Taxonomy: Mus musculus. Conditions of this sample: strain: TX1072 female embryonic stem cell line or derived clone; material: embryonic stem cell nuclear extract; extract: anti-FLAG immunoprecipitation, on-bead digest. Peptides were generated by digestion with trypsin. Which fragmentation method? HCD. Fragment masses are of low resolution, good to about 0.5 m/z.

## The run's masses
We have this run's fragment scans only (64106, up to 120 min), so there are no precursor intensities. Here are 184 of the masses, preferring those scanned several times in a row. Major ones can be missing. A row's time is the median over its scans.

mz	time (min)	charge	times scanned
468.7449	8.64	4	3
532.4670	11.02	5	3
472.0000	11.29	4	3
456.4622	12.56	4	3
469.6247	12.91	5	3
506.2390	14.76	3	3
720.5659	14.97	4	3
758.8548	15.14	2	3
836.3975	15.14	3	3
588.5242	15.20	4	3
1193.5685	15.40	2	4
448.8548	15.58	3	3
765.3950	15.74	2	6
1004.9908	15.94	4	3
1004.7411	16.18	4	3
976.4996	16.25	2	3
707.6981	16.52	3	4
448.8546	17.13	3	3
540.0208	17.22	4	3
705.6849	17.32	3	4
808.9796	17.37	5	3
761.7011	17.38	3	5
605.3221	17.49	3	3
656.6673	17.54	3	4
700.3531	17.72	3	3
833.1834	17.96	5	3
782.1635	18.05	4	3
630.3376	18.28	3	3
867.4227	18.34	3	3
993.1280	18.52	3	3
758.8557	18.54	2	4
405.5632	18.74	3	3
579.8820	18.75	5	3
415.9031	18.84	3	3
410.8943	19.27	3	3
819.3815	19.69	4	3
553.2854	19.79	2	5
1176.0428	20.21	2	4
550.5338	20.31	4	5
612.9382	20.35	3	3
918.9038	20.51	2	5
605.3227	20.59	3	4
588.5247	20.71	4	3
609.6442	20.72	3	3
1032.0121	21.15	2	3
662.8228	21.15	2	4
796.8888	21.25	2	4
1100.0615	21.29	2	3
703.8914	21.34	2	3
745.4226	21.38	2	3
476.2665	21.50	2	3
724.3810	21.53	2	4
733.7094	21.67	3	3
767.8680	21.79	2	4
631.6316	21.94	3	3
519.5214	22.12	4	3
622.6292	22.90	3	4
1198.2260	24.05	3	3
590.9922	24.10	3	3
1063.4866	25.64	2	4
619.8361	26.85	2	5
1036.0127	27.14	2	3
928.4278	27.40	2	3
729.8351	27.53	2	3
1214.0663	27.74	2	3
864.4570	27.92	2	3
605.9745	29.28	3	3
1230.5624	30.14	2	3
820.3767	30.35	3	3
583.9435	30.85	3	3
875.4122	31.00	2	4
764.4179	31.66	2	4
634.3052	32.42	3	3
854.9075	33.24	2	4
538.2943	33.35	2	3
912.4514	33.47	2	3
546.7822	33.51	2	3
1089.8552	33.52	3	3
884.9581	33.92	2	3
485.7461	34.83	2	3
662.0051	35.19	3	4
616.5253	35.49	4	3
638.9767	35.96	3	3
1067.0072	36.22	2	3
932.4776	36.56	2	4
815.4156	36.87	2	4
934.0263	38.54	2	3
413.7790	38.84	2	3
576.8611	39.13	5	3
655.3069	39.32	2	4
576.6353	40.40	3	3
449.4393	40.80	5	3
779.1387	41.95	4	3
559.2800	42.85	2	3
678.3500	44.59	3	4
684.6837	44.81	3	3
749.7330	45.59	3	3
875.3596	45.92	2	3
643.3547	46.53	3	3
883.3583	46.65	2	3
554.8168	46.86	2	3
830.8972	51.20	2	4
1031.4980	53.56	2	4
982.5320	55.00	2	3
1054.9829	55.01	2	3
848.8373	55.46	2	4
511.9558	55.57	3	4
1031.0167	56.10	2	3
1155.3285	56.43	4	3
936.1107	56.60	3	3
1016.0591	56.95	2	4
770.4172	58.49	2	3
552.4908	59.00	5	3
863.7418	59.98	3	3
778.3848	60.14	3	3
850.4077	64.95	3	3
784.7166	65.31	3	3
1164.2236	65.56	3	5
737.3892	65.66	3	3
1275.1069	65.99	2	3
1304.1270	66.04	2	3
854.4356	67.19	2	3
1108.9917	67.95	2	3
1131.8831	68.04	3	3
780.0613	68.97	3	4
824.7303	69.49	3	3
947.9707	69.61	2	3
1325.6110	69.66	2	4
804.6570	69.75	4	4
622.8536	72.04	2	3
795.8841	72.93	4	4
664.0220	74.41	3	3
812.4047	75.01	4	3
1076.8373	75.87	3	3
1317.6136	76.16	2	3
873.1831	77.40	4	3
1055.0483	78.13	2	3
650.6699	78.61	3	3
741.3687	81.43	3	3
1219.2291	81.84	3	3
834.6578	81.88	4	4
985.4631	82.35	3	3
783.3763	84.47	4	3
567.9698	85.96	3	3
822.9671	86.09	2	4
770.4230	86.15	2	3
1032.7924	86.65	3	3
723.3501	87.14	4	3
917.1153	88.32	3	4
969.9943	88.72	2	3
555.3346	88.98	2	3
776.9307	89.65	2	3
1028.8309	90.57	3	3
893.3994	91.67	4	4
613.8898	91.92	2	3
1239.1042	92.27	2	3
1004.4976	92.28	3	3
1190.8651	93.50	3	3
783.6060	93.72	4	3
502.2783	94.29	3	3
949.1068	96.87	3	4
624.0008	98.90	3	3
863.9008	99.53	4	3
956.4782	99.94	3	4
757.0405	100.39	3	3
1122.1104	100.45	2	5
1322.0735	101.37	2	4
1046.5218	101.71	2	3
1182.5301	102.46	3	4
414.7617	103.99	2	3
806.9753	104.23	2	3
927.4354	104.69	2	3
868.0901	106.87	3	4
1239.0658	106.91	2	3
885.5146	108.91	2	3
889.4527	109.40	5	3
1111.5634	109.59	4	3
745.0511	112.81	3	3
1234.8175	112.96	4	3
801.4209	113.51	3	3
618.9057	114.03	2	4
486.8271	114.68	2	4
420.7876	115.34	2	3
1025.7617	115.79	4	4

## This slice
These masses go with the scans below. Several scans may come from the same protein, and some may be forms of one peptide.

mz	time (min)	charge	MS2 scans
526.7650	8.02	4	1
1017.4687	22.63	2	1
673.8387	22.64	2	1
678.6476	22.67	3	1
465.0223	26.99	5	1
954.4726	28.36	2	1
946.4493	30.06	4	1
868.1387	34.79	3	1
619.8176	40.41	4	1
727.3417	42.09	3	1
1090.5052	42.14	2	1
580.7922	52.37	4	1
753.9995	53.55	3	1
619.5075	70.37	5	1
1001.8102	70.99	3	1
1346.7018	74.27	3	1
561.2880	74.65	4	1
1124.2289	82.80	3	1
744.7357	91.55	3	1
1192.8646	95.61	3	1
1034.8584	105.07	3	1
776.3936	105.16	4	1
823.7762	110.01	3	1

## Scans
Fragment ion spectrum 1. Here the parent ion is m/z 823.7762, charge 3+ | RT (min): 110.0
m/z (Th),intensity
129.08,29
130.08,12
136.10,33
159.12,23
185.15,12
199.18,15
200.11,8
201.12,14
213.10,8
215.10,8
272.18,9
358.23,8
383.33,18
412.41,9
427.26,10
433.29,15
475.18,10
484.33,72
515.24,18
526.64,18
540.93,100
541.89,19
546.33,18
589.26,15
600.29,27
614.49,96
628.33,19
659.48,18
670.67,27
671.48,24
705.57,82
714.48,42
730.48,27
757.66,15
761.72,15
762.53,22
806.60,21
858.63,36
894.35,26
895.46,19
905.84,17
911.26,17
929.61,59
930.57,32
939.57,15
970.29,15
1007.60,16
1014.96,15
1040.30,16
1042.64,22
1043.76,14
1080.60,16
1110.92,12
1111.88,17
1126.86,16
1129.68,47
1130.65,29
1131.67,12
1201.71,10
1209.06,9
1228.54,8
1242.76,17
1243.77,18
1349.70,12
Possible sequences:
- RDGADIHSDLFISIAQAILGGTAK | 0.99
Ions assigned: 433.29 [y5]; 546.33 [y6]; 659.48 [y7]; 730.48 [y8]; 858.63 [y9]; 929.61 [y10]; 1042.64 [y11]; 1129.68 [y12]; 1242.76 [y13]; 272.18 [b2]; 515.24 [b5]; 628.33 [b6]; 383.33 [b7^2]; 484.33 [b9^2]; 1080.60 [b10]; 540.93 [b10^2]; 614.49 [b11^2]; 714.48 [b13^2]; 806.60 [b15^2]; 905.84 [b17^2]; 1126.86 [b22^2]; 358.23 [y4-H2O]; 705.57 [b13-H2O^2]; 600.29 [a6]; 129.08 [y1-H2O or a1]; 930.57 [y10 13C]; 1043.76 [y11 13C]; 1130.65 [y12 13C]

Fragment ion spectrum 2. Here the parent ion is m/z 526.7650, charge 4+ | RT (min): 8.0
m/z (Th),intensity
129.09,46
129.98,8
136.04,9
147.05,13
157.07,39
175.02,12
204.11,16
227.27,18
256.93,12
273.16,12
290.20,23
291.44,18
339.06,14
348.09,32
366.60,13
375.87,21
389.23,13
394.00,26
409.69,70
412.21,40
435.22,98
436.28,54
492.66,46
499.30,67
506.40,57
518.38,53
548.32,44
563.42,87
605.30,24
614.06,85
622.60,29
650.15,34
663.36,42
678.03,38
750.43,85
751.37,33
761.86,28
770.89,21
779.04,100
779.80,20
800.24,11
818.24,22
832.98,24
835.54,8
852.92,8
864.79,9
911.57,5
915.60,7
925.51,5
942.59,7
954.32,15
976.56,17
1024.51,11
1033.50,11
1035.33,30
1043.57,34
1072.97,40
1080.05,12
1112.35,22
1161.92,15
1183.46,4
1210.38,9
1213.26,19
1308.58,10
Possible sequences:
- RSPASIDRQNTQSDISGSGK | 0.99
Ions assigned: 147.05 [y1]; 204.11 [y2]; 348.09 [y4]; 435.22 [y5]; 548.32 [y6]; 663.36 [y7]; 750.43 [y8]; 650.15 [y19^3]; 412.21 [b4]; 499.30 [b5]; 506.40 [b9^2]; 563.42 [b10^2]; 614.06 [b11^2]; 409.69 [b11^3]; 678.03 [b12^2]; 779.04 [b14^2]; 835.54 [b15^2]; 273.16 [y3-H2O]; 129.09 [a1 or y1-H2O]; 375.87 [y8^2 or b10^3]; 751.37 [y8 13C]

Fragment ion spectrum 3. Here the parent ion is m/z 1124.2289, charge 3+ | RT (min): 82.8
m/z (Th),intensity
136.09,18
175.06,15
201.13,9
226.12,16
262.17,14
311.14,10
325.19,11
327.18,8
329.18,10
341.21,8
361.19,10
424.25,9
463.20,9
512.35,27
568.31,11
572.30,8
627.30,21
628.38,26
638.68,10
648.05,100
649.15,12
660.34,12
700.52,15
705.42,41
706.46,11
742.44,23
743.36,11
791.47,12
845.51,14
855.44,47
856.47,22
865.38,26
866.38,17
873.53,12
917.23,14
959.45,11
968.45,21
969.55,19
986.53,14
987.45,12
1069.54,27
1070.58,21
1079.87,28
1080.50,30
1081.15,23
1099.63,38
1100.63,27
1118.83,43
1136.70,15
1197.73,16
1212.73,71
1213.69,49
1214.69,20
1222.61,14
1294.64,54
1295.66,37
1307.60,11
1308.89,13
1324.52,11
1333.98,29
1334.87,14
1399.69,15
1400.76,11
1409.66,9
Possible sequences:
- DGAPVQHPLALLPSGSYEEDPQTILDDHLSR | 0.99
Ions assigned: 175.06 [y1]; 262.17 [y2]; 512.35 [y4]; 627.30 [y5]; 742.44 [y6]; 855.44 [y7]; 968.45 [y8]; 1069.54 [y9]; 1197.73 [y10]; 1294.64 [y11]; 648.05 [y11^2]; 1409.66 [y12]; 959.45 [y16^2]; 1136.70 [y20^2]; 1333.98 [y24^2]; 341.21 [b4]; 568.31 [b6]; 986.53 [b10]; 1099.63 [b11]; 1212.73 [b12]; 917.23 [b18^2]; 226.12 [b3-H2O]; 705.42 [b7 or y12^2]; 136.09 [Y immonium]; 743.36 [y6 13C]; 856.47 [y7 13C]; 1070.58 [y9 13C]; 1100.63 [b11 13C]; 1213.69 [b12 13C]; 1295.66 [y11 13C]

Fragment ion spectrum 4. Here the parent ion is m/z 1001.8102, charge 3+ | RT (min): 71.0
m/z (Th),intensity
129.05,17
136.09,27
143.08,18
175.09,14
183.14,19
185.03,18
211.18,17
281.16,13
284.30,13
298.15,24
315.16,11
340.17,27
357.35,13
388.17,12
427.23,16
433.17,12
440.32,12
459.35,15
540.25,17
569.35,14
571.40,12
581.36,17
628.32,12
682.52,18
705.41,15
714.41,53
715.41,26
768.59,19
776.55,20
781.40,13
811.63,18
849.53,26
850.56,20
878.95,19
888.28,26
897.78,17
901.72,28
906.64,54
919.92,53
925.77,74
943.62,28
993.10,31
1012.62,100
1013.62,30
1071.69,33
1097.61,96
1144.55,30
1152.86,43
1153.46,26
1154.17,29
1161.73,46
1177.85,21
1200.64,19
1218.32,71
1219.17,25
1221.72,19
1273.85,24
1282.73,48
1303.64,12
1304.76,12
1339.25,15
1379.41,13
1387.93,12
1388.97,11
Possible sequences:
- AASPLELQGLPDLHEECEENNPSAGNLR | 0.99
Ions assigned: 175.09 [y1]; 459.35 [y4]; 714.41 [y7]; 1071.69 [y10]; 1200.64 [y11]; 1303.64 [y12]; 781.40 [y14^2]; 906.64 [y16^2]; 1012.62 [y18^2]; 1097.61 [y20^2]; 1161.73 [y21^2]; 1218.32 [y22^2]; 1282.73 [y23^2]; 1339.25 [y24^2]; 1387.93 [y25^2]; 925.77 [y25^3]; 143.08 [b2]; 440.32 [b5]; 569.35 [b6]; 682.52 [b7]; 715.41 [y7 13C]; 1304.76 [y12 13C]

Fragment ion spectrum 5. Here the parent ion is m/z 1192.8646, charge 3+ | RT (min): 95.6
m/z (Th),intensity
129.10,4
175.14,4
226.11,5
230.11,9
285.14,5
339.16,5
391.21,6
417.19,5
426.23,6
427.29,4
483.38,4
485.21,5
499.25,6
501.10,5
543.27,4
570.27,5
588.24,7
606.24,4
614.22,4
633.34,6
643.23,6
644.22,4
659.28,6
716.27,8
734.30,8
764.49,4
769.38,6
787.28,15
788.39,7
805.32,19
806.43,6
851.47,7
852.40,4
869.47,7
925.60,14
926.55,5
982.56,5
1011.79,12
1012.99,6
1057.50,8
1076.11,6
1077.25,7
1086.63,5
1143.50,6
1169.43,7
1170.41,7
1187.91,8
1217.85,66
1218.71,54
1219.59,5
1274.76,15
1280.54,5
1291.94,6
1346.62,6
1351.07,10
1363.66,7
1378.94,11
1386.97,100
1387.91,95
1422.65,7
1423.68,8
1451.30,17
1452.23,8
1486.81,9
Possible sequences:
- DGGMSSAAGAPQLPGEEGDRSQDVWQWMLESER | 0.90
Ions assigned: 175.14 [y1]; 391.21 [y3]; 633.34 [y5]; 764.49 [y6]; 1363.66 [y10]; 925.60 [y14^2]; 1011.79 [y16^2]; 1076.11 [y17^2]; 1217.85 [y20^2]; 1386.97 [y23^2]; 230.11 [b3]; 606.24 [b7]; 734.30 [b9]; 805.32 [b10]; 1143.50 [b13]; 1346.62 [y10-NH3]; 588.24 [b7-H2O]; 659.28 [b8-H2O]; 716.27 [b9-H2O]; 787.28 [b10-H2O]; 1280.54 [b15-NH3]; 769.38 [b17-H2O^2]; 788.39 [b10-H2O 13C]; 806.43 [b10 13C]

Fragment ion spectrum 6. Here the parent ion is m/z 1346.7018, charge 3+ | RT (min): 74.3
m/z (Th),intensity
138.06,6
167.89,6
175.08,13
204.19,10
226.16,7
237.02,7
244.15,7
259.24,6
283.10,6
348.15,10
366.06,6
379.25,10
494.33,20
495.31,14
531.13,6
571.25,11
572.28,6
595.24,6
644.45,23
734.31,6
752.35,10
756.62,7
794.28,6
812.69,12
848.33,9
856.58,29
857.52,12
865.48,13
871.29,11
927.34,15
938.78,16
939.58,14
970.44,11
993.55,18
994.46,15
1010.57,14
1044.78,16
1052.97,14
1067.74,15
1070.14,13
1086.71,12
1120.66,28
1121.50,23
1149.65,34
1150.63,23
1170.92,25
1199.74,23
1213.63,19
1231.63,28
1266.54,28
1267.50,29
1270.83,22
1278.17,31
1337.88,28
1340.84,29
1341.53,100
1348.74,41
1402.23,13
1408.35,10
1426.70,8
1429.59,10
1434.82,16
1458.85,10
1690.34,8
Possible sequences:
- KLHDEEIQELQ(+0.98)AQIQEQHVQIDVDVSKPDLTAALR | 0.40
- KLHDEEIQELQAQIQ(+0.98)EQHVQIDVDVSKPDLTAALR | 0.15
- KLHDEEIQELQAQ(+0.98)IQEQHVQIDVDVSKPDLTAALR | 0.10
- KLHDEEIQELQAQIQEQ(+0.98)HVQIDVDVSKPDLTAALR | 0.05
- anything else | 0.30
The site of the modification is ambiguous.
Ions assigned, assuming the first: 175.08 [y1]; 644.45 [y6]; 856.58 [y8]; 871.29 [y16^2]; 1337.88 [y24^2]; 1402.23 [y25^2]; 1458.85 [y26^2]; 1266.54 [y33^3]; 379.25 [b3]; 494.33 [b4]; 752.35 [b6]; 865.48 [b7]; 993.55 [b8]; 1149.65 [b19^2]; 1213.63 [b20^2]; 1434.82 [b24^2]; 734.31 [b6-H2O]; 1340.84 [p-H2O^3]; 857.52 [y8 13C]

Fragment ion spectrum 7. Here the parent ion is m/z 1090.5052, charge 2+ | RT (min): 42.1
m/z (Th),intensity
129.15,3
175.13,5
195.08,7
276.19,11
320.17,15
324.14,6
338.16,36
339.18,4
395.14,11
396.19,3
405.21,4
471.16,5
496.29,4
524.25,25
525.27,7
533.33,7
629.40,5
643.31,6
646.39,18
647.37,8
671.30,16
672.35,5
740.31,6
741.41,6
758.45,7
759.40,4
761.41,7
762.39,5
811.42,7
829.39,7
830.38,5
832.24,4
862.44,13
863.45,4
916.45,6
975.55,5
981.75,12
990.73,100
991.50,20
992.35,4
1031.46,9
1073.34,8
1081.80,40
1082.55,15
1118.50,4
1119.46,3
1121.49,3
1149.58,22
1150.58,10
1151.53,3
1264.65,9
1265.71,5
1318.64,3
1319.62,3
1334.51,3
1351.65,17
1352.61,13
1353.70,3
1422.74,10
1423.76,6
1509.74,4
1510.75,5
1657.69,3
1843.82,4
Possible sequences:
- SLHGEFSASDSSLTDIQETR | 0.99
Ions assigned: 175.13 [y1]; 276.19 [y2]; 405.21 [y3]; 533.33 [y4]; 646.39 [y5]; 761.41 [y6]; 862.44 [y7]; 975.55 [y8]; 1149.58 [y10]; 1264.65 [y11]; 1351.65 [y12]; 1422.74 [y13]; 1509.74 [y14]; 990.73 [y18^2]; 338.16 [b3]; 395.14 [b4]; 524.25 [b5]; 671.30 [b6]; 758.45 [b7]; 829.39 [b8]; 916.45 [b9]; 1031.46 [b10]; 1118.50 [b11]; 1318.64 [b13]; 629.40 [y5-NH3]; 981.75 [y18-H2O^2]; 320.17 [b3-H2O]; 740.31 [b7-H2O]; 811.42 [b8-H2O]; 496.29 [a5]; 643.31 [a6]; 1081.80 [p-H2O^2]; 396.19 [b4 13C]; 525.27 [b5 13C]; 647.37 [y5 13C]; 672.35 [b6 13C]; 759.40 [b7 13C]; 863.45 [y7 13C]; 1150.58 [y10 13C]; 1265.71 [y11 13C]; 1319.62 [b13 13C]; 1352.61 [y12 13C]; 1423.76 [y13 13C]

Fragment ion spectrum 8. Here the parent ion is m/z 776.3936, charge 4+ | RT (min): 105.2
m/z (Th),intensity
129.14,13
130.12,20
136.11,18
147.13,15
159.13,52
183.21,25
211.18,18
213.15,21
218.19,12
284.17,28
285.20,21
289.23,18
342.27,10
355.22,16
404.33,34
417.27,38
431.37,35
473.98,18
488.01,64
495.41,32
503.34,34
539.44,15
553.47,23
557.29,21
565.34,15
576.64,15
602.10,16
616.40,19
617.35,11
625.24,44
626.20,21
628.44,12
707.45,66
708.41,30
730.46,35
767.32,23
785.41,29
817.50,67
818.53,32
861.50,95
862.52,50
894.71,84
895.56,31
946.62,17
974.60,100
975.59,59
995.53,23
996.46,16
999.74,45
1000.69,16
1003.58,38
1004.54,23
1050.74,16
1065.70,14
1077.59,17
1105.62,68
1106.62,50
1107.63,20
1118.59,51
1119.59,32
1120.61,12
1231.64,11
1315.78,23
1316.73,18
Possible sequences:
- RQPIPDPGLMPLPDAASDLDWSNLVDAAK | 0.99
Ions assigned: 147.13 [y1]; 218.19 [y2]; 289.23 [y3]; 404.33 [y4]; 503.34 [y5]; 616.40 [y6]; 730.46 [y7]; 817.50 [y8]; 1003.58 [y9]; 1118.59 [y10]; 1231.64 [y11]; 894.71 [y17^2]; 999.74 [y19^2]; 495.41 [b4]; 707.45 [b6]; 861.50 [b8]; 431.37 [b8^2]; 974.60 [b9]; 488.01 [b9^2]; 1105.62 [b10]; 553.47 [b10^2]; 602.10 [b11^2]; 1315.78 [b12]; 1050.74 [b20^2]; 130.12 [y1-NH3]; 946.62 [a9]; 1077.59 [a10]; 129.14 [a1 or y1-H2O]; 159.13 [W immonium]; 708.41 [b6 13C]; 818.53 [y8 13C]; 862.52 [b8 13C]; 975.59 [b9 13C]; 1004.54 [y9 13C]; 1106.62 [b10 13C]; 1119.59 [y10 13C]; 1316.73 [b12 13C]

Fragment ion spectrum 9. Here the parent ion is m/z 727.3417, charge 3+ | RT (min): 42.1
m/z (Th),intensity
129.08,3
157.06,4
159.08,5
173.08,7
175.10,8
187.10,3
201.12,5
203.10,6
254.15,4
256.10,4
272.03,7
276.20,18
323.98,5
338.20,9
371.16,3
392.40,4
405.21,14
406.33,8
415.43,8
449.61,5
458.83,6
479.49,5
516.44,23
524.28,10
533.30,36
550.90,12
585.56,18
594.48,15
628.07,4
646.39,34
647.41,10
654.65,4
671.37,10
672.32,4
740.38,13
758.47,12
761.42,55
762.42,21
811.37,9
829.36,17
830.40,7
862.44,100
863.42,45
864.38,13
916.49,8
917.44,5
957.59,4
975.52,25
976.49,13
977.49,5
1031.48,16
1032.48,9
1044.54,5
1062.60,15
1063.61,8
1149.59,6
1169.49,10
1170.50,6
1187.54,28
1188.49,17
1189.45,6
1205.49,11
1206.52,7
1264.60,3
Same neutral mass as scan 7, in a different charge state and at about the same time. Shared peaks include scan 7's y3, y4, y5, y6, y7, y8, y10 and y11.
Possible sequences:
- SLHGEFSASDSSLTDIQETR | 0.99
Ions assigned: 175.10 [y1]; 276.20 [y2]; 405.21 [y3]; 203.10 [y3^2]; 533.30 [y4]; 646.39 [y5]; 761.42 [y6]; 862.44 [y7]; 975.52 [y8]; 1062.60 [y9]; 1149.59 [y10]; 1264.60 [y11]; 201.12 [b2]; 338.20 [b3]; 524.28 [b5]; 671.37 [b6]; 758.47 [b7]; 829.36 [b8]; 415.43 [b8^2]; 916.49 [b9]; 458.83 [b9^2]; 1031.48 [b10]; 516.44 [b10^2]; 1205.49 [b12]; 157.06 [y1-H2O]; 957.59 [y8-H2O]; 1044.54 [y9-H2O]; 740.38 [b7-H2O]; 811.37 [b8-H2O]; 550.90 [b11-H2O^2]; 1187.54 [b12-H2O]; 594.48 [b12-H2O^2]; 173.08 [a2]; 647.41 [y5 13C]; 672.32 [b6 13C]; 762.42 [y6 13C]; 830.40 [b8 13C]; 863.42 [y7 13C]; 917.44 [b9 13C]; 976.49 [y8 13C]; 1032.48 [b10 13C]; 1063.61 [y9 13C]; 1188.49 [b12-H2O 13C]; 1206.52 [b12 13C]

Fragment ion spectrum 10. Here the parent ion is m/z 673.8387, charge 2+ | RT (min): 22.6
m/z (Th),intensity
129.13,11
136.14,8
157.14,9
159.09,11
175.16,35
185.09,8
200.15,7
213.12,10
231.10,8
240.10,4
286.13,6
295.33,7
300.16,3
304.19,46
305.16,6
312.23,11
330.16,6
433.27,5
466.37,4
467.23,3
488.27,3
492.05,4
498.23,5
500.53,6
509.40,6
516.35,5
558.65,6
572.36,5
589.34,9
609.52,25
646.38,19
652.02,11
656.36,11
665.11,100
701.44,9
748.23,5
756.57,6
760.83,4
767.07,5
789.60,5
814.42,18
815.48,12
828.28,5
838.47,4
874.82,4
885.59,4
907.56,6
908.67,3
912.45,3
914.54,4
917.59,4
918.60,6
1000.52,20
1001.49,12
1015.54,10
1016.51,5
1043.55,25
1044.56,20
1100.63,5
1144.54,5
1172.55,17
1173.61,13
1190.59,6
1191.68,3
Possible sequences:
- ETVWLEREER | 0.99
Ions assigned: 175.16 [y1]; 304.19 [y2]; 433.27 [y3]; 589.34 [y4]; 509.40 [y7^2]; 609.52 [y9^2]; 231.10 [b2]; 330.16 [b3]; 516.35 [b4]; 914.54 [b7]; 1043.55 [b8]; 1172.55 [b9]; 157.14 [y1-H2O]; 286.13 [y2-H2O]; 572.36 [y4-NH3]; 701.44 [y5-NH3]; 814.42 [y6-NH3]; 1000.52 [y7-NH3]; 213.12 [b2-H2O]; 312.23 [b3-H2O]; 498.23 [b4-H2O]; 488.27 [a4]; 1015.54 [a8]; 665.11 [p-H2O^2]; 159.09 [W immonium]; 815.48 [y6-NH3 13C]; 1001.49 [y7-NH3 13C]; 1044.56 [b8 13C]; 1173.61 [b9 13C]

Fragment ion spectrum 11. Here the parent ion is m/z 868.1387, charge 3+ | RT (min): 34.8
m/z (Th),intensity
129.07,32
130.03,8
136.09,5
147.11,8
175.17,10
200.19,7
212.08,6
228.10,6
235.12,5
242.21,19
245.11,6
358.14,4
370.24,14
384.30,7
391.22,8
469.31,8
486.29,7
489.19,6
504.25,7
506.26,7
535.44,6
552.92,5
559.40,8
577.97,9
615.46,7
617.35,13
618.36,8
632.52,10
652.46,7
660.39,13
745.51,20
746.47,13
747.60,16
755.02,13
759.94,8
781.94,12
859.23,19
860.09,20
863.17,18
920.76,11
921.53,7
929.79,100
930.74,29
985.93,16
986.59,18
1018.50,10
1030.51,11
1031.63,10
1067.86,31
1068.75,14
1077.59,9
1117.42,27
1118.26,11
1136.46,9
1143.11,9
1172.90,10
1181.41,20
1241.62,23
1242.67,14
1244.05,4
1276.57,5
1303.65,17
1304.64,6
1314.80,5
Possible sequences:
- LKQVYIPNYNKPNPNQISASSVK | 0.90
Ions assigned: 147.11 [y1]; 1030.51 [y10]; 1241.62 [y12]; 929.79 [y17^2]; 985.93 [y18^2]; 1067.86 [y19^2]; 1117.42 [y20^2]; 1181.41 [y21^2]; 242.21 [b2]; 370.24 [b3]; 469.31 [b4]; 235.12 [b4^2]; 745.51 [b6]; 617.35 [b10^2]; 129.07 [y1-H2O]; 228.10 [y2-H2O]; 136.09 [Y immonium]; 1242.67 [y12 13C]

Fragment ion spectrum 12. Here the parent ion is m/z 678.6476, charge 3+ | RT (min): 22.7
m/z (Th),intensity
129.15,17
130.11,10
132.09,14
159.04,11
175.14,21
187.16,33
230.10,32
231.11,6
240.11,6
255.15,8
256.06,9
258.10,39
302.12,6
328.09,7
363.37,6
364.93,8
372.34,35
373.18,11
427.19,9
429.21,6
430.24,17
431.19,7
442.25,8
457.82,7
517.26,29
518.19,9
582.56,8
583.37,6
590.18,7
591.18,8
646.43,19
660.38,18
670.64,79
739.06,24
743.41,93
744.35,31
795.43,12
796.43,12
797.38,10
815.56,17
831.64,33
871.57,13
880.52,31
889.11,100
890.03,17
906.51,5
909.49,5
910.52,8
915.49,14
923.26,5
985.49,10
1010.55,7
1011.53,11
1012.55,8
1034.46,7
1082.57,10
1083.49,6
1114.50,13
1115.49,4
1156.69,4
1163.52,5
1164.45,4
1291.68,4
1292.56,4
Possible sequences:
- AWDGQSFKENQPESPSAR | 0.99
Ions assigned: 175.14 [y1]; 430.24 [y4]; 517.26 [y5]; 743.41 [y7]; 372.34 [y7^2]; 871.57 [y8]; 985.49 [y9]; 1114.50 [y10]; 739.06 [y13^2]; 831.64 [y15^2]; 889.11 [y16^2]; 258.10 [b2]; 187.16 [b3^2]; 1163.52 [b10]; 582.56 [b10^2]; 1291.68 [b11]; 240.11 [b2-H2O]; 230.10 [a2]; 646.43 [y6 or b11^2]; 159.04 [W immonium]; 518.19 [y5 13C]; 744.35 [y7 13C]; 1115.49 [y10 13C]; 1164.45 [b10 13C]; 1292.56 [b11 13C]

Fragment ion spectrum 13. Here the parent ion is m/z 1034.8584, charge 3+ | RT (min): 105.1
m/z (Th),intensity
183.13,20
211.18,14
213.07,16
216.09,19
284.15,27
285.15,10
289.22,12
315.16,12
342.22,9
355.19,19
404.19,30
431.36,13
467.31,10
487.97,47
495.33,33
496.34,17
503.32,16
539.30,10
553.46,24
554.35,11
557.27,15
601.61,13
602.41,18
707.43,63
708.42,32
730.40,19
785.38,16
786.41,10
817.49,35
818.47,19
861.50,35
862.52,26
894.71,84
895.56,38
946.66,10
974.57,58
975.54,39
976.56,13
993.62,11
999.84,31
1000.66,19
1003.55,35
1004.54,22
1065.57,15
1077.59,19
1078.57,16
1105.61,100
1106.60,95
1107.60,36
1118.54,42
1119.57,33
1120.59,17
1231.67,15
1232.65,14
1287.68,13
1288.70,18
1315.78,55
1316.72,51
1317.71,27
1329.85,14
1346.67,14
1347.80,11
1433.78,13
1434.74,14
Same neutral mass as scan 8, in a different charge state and at about the same time. Shared peaks include scan 8's y5, y7, y8, y9, y10, y11, y17^2 and y19^2.
Possible sequences:
- RQPIPDPGLMPLPDAASDLDWSNLVDAAK | 0.99
Ions assigned: 289.22 [y3]; 404.19 [y4]; 503.32 [y5]; 730.40 [y7]; 817.49 [y8]; 1003.55 [y9]; 1118.54 [y10]; 1231.67 [y11]; 1346.67 [y12]; 1433.78 [y13]; 894.71 [y17^2]; 999.84 [y19^2]; 495.33 [b4]; 707.43 [b6]; 861.50 [b8]; 431.36 [b8^2]; 974.57 [b9]; 487.97 [b9^2]; 1105.61 [b10]; 553.46 [b10^2]; 1315.78 [b12]; 467.31 [a4]; 1077.59 [a10]; 708.42 [b6 13C]; 818.47 [y8 13C]; 975.54 [b9 13C]; 1004.54 [y9 13C]; 1119.57 [y10 13C]; 1232.65 [y11 13C]; 1316.72 [b12 13C]; 1347.80 [y12 13C]

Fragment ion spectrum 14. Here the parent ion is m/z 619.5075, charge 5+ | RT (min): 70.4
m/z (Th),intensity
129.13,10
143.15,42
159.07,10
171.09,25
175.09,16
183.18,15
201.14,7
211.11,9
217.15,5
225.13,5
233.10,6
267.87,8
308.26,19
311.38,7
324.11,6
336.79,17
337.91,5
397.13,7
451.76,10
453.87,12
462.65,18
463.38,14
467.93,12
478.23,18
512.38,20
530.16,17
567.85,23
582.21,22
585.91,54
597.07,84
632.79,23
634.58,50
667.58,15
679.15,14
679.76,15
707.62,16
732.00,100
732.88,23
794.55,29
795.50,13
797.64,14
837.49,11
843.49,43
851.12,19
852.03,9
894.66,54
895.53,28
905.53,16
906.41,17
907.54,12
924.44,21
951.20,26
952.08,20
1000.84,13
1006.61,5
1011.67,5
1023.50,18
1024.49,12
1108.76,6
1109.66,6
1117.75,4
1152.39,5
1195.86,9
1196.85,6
Possible sequences:
- VAPLWHSSSEVLSLADRTLETEGHGMDR | 0.99
Ions assigned: 175.09 [y1]; 211.11 [y3^2]; 478.23 [y4]; 308.26 [y5^2]; 336.79 [y6^2]; 451.76 [y8^2]; 794.55 [y14^2]; 530.16 [y14^3]; 851.12 [y15^2]; 567.85 [y15^3]; 894.66 [y16^2]; 951.20 [y17^2]; 634.58 [y17^3]; 1000.84 [y18^2]; 667.58 [y18^3]; 1108.76 [y20^2]; 1152.39 [y21^2]; 1195.86 [y22^2]; 797.64 [y22^3]; 843.49 [y23^3]; 171.09 [b2]; 143.15 [a2]; 597.07 [y16^3 or b11^2]; 159.07 [W immonium]

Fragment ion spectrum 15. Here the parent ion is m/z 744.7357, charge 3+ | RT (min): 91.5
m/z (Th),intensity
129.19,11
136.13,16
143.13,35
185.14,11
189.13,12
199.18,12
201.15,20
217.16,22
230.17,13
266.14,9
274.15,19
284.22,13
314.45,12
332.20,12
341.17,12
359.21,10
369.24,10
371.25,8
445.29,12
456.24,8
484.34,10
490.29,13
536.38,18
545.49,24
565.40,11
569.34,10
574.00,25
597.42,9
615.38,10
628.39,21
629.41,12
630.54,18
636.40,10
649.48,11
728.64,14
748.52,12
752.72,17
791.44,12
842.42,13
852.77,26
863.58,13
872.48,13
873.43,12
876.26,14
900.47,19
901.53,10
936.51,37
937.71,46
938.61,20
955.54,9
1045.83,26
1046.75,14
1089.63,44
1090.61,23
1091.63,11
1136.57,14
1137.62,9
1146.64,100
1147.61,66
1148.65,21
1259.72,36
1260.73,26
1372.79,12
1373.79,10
Possible sequences:
- AASEGLSLMLIGPEDVINFKK | 0.99
Ions assigned: 536.38 [y4]; 649.48 [y5]; 748.52 [y6]; 863.58 [y7]; 1089.63 [y9]; 545.49 [y9^2]; 1146.64 [y10]; 574.00 [y10^2]; 1259.72 [y11]; 630.54 [y11^2]; 1372.79 [y12]; 752.72 [y13^2]; 852.77 [y15^2]; 937.71 [y17^2]; 1045.83 [y19^2]; 143.13 [b2]; 230.17 [b3]; 359.21 [b4]; 341.17 [b4-H2O]; 842.42 [b9-H2O]; 955.54 [b10-H2O]; 1090.61 [y9 13C]; 1147.61 [y10 13C]; 1260.73 [y11 13C]; 1373.79 [y12 13C]

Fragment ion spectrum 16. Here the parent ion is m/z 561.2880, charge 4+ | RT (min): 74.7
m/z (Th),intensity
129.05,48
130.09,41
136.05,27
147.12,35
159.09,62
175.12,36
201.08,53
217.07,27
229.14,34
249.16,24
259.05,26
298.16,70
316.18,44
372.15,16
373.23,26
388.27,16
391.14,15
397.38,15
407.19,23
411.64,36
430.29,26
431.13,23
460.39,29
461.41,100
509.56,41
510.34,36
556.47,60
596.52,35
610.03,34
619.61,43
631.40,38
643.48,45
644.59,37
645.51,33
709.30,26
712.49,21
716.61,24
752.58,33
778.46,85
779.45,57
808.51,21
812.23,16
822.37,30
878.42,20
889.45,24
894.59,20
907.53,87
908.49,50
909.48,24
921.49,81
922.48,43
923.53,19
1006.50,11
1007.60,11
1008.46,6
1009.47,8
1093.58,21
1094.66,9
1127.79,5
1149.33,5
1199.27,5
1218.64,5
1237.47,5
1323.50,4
Possible sequences:
- KHPNEICVPMSVEFEELLK | 0.99
Ions assigned: 147.12 [y1]; 373.23 [y3]; 631.40 [y5]; 316.18 [y5^2]; 778.46 [y6]; 907.53 [y7]; 1006.50 [y8]; 1093.58 [y9]; 822.37 [b7]; 411.64 [b7^2]; 921.49 [b8]; 461.41 [b8^2]; 509.56 [b9^2]; 129.05 [y1-H2O]; 889.45 [y7-H2O]; 249.16 [b2-NH3]; 1218.64 [b11-H2O]; 908.49 [y7 13C]; 922.48 [b8 13C]; 1094.66 [y9 13C]

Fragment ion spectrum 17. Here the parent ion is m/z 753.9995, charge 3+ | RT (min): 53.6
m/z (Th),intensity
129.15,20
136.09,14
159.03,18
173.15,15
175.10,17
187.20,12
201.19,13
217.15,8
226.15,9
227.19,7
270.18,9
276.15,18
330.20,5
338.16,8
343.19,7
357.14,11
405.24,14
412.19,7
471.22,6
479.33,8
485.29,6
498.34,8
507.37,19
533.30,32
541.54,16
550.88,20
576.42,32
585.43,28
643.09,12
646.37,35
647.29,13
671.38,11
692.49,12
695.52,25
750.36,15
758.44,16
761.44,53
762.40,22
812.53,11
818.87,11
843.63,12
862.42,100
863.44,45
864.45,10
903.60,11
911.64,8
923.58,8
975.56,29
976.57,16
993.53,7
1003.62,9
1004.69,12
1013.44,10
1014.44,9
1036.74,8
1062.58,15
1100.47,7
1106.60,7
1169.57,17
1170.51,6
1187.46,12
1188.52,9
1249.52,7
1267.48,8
Compared with scan 9, this peptide measures about 79.97 Da heavier. The peaks in common include scan 9's y2, y3, y4, y5, y6, y7, y8 and y9.
Possible sequences:
- SLHGEFSAS(+79.97)DSSLTDIQETR | 0.60
- SLHGEFSASDS(+79.97)SLTDIQETR | 0.15
- SLHGEFS(+79.97)ASDSSLTDIQETR | 0.15
The site of the modification is ambiguous.
Ions assigned, assuming the first: 175.10 [y1]; 276.15 [y2]; 405.24 [y3]; 533.30 [y4]; 646.37 [y5]; 761.44 [y6]; 862.42 [y7]; 975.56 [y8]; 1062.58 [y9]; 201.19 [b2]; 338.16 [b3]; 671.38 [b6]; 758.44 [b7]; 750.36 [b14^2]; 1013.44 [b10-H3PO4]; 507.37 [b10-H3PO4^2]; 1100.47 [b11-H3PO4]; 550.88 [b11-H3PO4^2]; 1187.46 [b12-H3PO4]; 1267.48 [b12-H2O]; 173.15 [a2]; 647.29 [y5 13C]; 762.40 [y6 13C]; 863.44 [y7 13C]; 976.57 [y8 13C]; 1188.52 [b12-H3PO4 13C]

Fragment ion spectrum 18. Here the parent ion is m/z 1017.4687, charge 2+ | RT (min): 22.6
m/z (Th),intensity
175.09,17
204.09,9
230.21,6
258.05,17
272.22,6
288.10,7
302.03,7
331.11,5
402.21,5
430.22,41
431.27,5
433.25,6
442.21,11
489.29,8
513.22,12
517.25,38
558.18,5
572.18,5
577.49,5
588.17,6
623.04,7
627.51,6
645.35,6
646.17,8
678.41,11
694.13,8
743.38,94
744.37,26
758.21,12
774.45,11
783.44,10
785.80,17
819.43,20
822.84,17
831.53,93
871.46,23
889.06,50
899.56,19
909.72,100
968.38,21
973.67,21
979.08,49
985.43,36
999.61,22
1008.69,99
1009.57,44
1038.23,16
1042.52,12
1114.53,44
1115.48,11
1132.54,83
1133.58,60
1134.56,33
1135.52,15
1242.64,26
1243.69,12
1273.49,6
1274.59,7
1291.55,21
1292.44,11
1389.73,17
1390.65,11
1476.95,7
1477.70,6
Same neutral mass as scan 12, in a different charge state and at about the same time. Shared peaks include that scan's y4, y5, y7, y8, y9, y10, y15^2 and y16^2.
Possible sequences:
- AWDGQSFKENQPESPSAR | 0.99
Ions assigned: 175.09 [y1]; 430.22 [y4]; 517.25 [y5]; 646.17 [y6]; 743.38 [y7]; 871.46 [y8]; 985.43 [y9]; 1114.53 [y10]; 1242.64 [y11]; 1389.73 [y12]; 831.53 [y15^2]; 889.06 [y16^2]; 258.05 [b2]; 558.18 [b5]; 645.35 [b6]; 1291.55 [b11]; 968.38 [y9-NH3]; 774.45 [b7-H2O]; 1273.49 [b11-H2O]; 1274.59 [b11-NH3]; 230.21 [a2]; 402.21 [a4]; 1008.69 [p-H2O^2]; 431.27 [y4 13C]; 744.37 [y7 13C]; 1115.48 [y10 13C]; 1243.69 [y11 13C]; 1292.44 [b11 13C]; 1390.65 [y12 13C]

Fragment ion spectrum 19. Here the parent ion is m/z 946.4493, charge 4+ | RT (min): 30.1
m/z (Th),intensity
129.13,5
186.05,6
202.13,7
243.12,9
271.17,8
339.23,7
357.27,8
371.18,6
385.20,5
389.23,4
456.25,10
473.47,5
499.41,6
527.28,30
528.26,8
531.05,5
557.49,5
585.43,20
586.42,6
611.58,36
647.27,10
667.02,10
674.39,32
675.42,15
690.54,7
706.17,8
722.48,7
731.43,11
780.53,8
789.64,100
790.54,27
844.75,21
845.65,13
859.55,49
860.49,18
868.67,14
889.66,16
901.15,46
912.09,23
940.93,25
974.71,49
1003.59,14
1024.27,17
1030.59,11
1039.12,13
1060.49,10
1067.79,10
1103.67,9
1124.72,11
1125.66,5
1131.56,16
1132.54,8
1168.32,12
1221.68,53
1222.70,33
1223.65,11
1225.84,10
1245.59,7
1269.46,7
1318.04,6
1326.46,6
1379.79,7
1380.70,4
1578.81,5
Possible sequences:
- NRNAAFGQSGGANSDSNSVGNAQPTSAPSVESHPVLEK via the M+1 peak | 0.75
- NRNAAFGQSGGANSDSNSVGNAQ(+0.98)PTSAPSVESHPVLEK | 0.05
- anything else | 0.20
Deamidation and a 13C precursor both add about 1 Da.
Ions assigned, assuming the first: 389.23 [y3]; 585.43 [y5]; 722.48 [y6]; 1221.68 [y11]; 611.58 [y11^2]; 1379.79 [y13]; 690.54 [y13^2]; 789.64 [y15^2]; 974.71 [y19^2]; 1024.27 [y20^2]; 1067.79 [y21^2]; 1168.32 [y23^2]; 1225.84 [y24^2]; 1269.46 [y25^2]; 1326.46 [y26^2]; 271.17 [b2]; 385.20 [b3]; 456.25 [b4]; 527.28 [b5]; 674.39 [b6]; 731.43 [b7]; 859.55 [b8]; 1060.49 [b11]; 531.05 [b11^2]; 1131.56 [b12]; 667.02 [b14^2]; 868.67 [b18^2]; 1039.12 [b22^2]; 129.13 [y1-H2O]; 371.18 [y3-H2O]; 243.12 [a2]; 357.27 [a3]; 499.41 [a5]; 1003.59 [b10 or b21^2]; 1124.72 [y10 or y22^2]; 528.26 [b5 13C]; 586.42 [y5 13C]; 675.42 [b6 13C]; 860.49 [b8 13C]; 1132.54 [b12 13C]; 1222.70 [y11 13C]; 1380.70 [y13 13C]

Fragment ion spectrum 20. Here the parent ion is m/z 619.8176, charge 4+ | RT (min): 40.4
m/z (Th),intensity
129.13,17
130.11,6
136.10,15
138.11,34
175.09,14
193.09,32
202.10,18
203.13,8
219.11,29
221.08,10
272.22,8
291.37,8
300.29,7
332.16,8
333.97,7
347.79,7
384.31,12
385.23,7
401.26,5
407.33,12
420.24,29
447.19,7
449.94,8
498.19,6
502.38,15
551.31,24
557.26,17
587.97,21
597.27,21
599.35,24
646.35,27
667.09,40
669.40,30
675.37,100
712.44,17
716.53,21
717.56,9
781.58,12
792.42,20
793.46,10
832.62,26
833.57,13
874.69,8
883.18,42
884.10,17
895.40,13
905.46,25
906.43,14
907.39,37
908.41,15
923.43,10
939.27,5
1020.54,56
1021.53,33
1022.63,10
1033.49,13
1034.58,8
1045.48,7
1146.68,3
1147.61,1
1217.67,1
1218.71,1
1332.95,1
Possible sequences:
- RQVQSLTCEVDALKGTNESLER | 0.99
Ions assigned: 175.09 [y1]; 905.46 [y8]; 1033.49 [y9]; 1146.68 [y10]; 1217.67 [y11]; 667.09 [y12^2]; 716.53 [y13^2]; 832.62 [y15^2]; 883.18 [y16^2]; 384.31 [b3]; 193.09 [b3^2]; 599.35 [b5]; 300.29 [b5^2]; 712.44 [b6]; 407.33 [b7^2]; 1045.48 [b9]; 129.13 [a1]; 906.43 [y8 13C]; 1034.58 [y9 13C]; 1147.61 [y10 13C]; 1218.71 [y11 13C]

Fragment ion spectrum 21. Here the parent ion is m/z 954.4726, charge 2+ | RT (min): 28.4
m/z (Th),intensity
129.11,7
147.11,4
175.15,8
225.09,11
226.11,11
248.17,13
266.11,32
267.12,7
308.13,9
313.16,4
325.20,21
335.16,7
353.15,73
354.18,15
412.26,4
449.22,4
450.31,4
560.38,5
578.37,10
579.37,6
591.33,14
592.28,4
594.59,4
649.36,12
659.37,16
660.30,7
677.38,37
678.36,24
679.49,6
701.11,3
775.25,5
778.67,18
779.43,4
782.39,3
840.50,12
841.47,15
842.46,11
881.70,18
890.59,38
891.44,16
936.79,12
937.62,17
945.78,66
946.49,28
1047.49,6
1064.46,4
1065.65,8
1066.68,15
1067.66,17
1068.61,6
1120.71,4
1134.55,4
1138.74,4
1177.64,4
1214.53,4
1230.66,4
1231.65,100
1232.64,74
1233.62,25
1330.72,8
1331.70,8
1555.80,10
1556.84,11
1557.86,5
Possible sequences:
- GAHSPQVPSQLQSPMTSR | 0.99
Ions assigned: 175.15 [y1]; 591.33 [y5]; 678.36 [y6]; 1047.49 [y9]; 1134.55 [y10]; 1231.65 [y11]; 1330.72 [y12]; 1555.80 [y14]; 778.67 [y14^2]; 890.59 [y16^2]; 129.11 [b2]; 266.11 [b3]; 353.15 [b4]; 450.31 [b5]; 578.37 [b6]; 677.38 [b7]; 1230.66 [b12]; 1214.53 [y11-NH3]; 881.70 [y16-H2O^2]; 248.17 [b3-H2O]; 335.16 [b4-H2O]; 560.38 [b6-H2O]; 659.37 [b7-H2O]; 325.20 [a4]; 649.36 [a7]; 945.78 [p-H2O^2]; 354.18 [b4 13C]; 592.28 [y5 13C]; 679.49 [y6 13C]; 1232.64 [y11 13C]; 1331.70 [y12 13C]; 1556.84 [y14 13C]

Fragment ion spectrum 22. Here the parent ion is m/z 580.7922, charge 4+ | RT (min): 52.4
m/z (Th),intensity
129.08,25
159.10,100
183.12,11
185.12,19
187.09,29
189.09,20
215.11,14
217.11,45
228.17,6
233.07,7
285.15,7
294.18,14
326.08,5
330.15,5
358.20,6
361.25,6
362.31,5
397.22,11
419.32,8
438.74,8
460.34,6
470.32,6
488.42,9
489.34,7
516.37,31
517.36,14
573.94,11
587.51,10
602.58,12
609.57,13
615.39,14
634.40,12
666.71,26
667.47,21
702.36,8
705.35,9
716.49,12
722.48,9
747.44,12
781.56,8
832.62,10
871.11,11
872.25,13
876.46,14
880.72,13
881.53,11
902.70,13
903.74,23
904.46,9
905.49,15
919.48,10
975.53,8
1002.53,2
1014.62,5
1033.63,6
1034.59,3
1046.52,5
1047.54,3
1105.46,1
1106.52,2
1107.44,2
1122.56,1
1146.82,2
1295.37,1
Relative to scan 20, this peptide measures about 156.10 Da lighter. Recurring here: that scan's y8, y9, y12^2, y13^2 and y15^2. Moved by the same mass: scan 20's b3 to 228.17 (b2 here).
Possible sequences:
- QVQSLTCEVDALKGTNESLER | 0.90
Ions assigned: 747.44 [y6]; 905.49 [y8]; 1033.63 [y9]; 573.94 [y10^2]; 609.57 [y11^2]; 666.71 [y12^2]; 716.49 [y13^2]; 832.62 [y15^2]; 228.17 [b2]; 615.39 [y5-H2O]; 872.25 [b8-NH3]; 1034.59 [y9 13C]

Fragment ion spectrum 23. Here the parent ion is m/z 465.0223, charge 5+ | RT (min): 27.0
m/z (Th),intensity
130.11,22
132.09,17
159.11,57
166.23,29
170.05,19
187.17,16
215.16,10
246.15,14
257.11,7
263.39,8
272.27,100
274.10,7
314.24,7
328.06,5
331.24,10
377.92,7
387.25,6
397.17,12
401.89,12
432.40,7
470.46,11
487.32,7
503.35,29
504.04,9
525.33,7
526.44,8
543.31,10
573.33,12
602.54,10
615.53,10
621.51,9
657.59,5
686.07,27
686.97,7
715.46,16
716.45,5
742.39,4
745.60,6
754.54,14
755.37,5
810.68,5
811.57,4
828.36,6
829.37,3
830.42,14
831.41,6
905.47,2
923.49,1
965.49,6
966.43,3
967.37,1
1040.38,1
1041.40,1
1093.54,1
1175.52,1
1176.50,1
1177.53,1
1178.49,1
Possible sequences:
- WSWGSPLHGSSSIHSGDPDRR | 0.99
Ions assigned: 331.24 [y2]; 166.23 [y2^2]; 543.31 [y4]; 272.27 [y4^2]; 715.46 [y6]; 401.89 [y7^2]; 470.46 [y8^2]; 657.59 [y12^2]; 686.07 [y13^2]; 754.54 [y14^2]; 503.35 [y14^3]; 573.33 [y16^3]; 602.54 [y17^3]; 621.51 [y18^3]; 274.10 [b2]; 314.24 [y2-NH3]; 525.33 [y4-H2O]; 745.60 [y14-H2O^2]; 615.53 [y18-H2O^3]; 246.15 [a2]; 159.11 [W immonium]; 716.45 [y6 13C]

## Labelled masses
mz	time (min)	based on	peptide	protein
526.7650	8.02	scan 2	RSPASIDRQNTQSDISGSGK	Sipa1l1
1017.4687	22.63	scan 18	AWDGQSFKENQPESPSAR	Las1l
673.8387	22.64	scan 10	ETVWLEREER	Map7
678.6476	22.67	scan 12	AWDGQSFKENQPESPSAR	Las1l
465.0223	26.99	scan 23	WSWGSPLHGSSSIHSGDPDRR	Map7
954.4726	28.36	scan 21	GAHSPQVPSQLQSPMTSR	Sipa1l1
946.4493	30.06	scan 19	NRNAAFGQSGGANSDSNSVGNAQPTSAPSVESHPVLEK via the M+1 peak (uncertain)	Ythdf1, if the peptide is right
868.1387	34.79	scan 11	LKQVYIPNYNKPNPNQISASSVK	Mta1
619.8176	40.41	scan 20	RQVQSLTCEVDALKGTNESLER	Vim
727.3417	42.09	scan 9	SLHGEFSASDSSLTDIQETR	Sipa1l1
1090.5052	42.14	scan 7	SLHGEFSASDSSLTDIQETR	Sipa1l1
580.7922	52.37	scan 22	QVQSLTCEVDALKGTNESLER	Vim
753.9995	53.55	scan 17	SLHGEFSAS(+79.97)DSSLTDIQETR (site uncertain)	Sipa1l1
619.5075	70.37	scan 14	VAPLWHSSSEVLSLADRTLETEGHGMDR	Sipa1l1
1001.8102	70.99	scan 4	AASPLELQGLPDLHEECEENNPSAGNLR	Net1
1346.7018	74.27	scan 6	KLHDEEIQELQ(+0.98)AQIQEQHVQIDVDVSKPDLTAALR (only a guess)	Vim, if the peptide is right
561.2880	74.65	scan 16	KHPNEICVPMSVEFEELLK	Sf3a3
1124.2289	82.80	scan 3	DGAPVQHPLALLPSGSYEEDPQTILDDHLSR	Axin2
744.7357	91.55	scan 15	AASEGLSLMLIGPEDVINFKK	Ddx24
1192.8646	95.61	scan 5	DGGMSSAAGAPQLPGEEGDRSQDVWQWMLESER	Axin2
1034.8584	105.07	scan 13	RQPIPDPGLMPLPDAASDLDWSNLVDAAK	Sipa1l1
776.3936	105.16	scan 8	RQPIPDPGLMPLPDAASDLDWSNLVDAAK	Sipa1l1
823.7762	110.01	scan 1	RDGADIHSDLFISIAQAILGGTAK	Dnaja3

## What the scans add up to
- Scans 2, 7, 8, 9, 13, 14, 17 and 21: 5 peptides of Signal-induced proliferation-associated 1-like protein 1 (Sipa1l1, Q8C0T5). These scans cover residues 1075-1092, 1180-1199, 1338-1365 and 1618-1666 of its 1782 residues.
- Scans 3 and 5: 2 peptides of Axin-2 (Axin2, O88566). These scans cover residues 415-445 and 594-626 of its 840 residues.
- Scans 10 and 23: 2 peptides of Ensconsin (Map7, O88735). These scans cover residues 85-94 and 160-180 of its 730 residues.
- Scans 20 and 22: 2 peptides of Vimentin (Vim, P20152). These scans cover residues 321-342 of its 466 residues. Scan 6 may belong here too.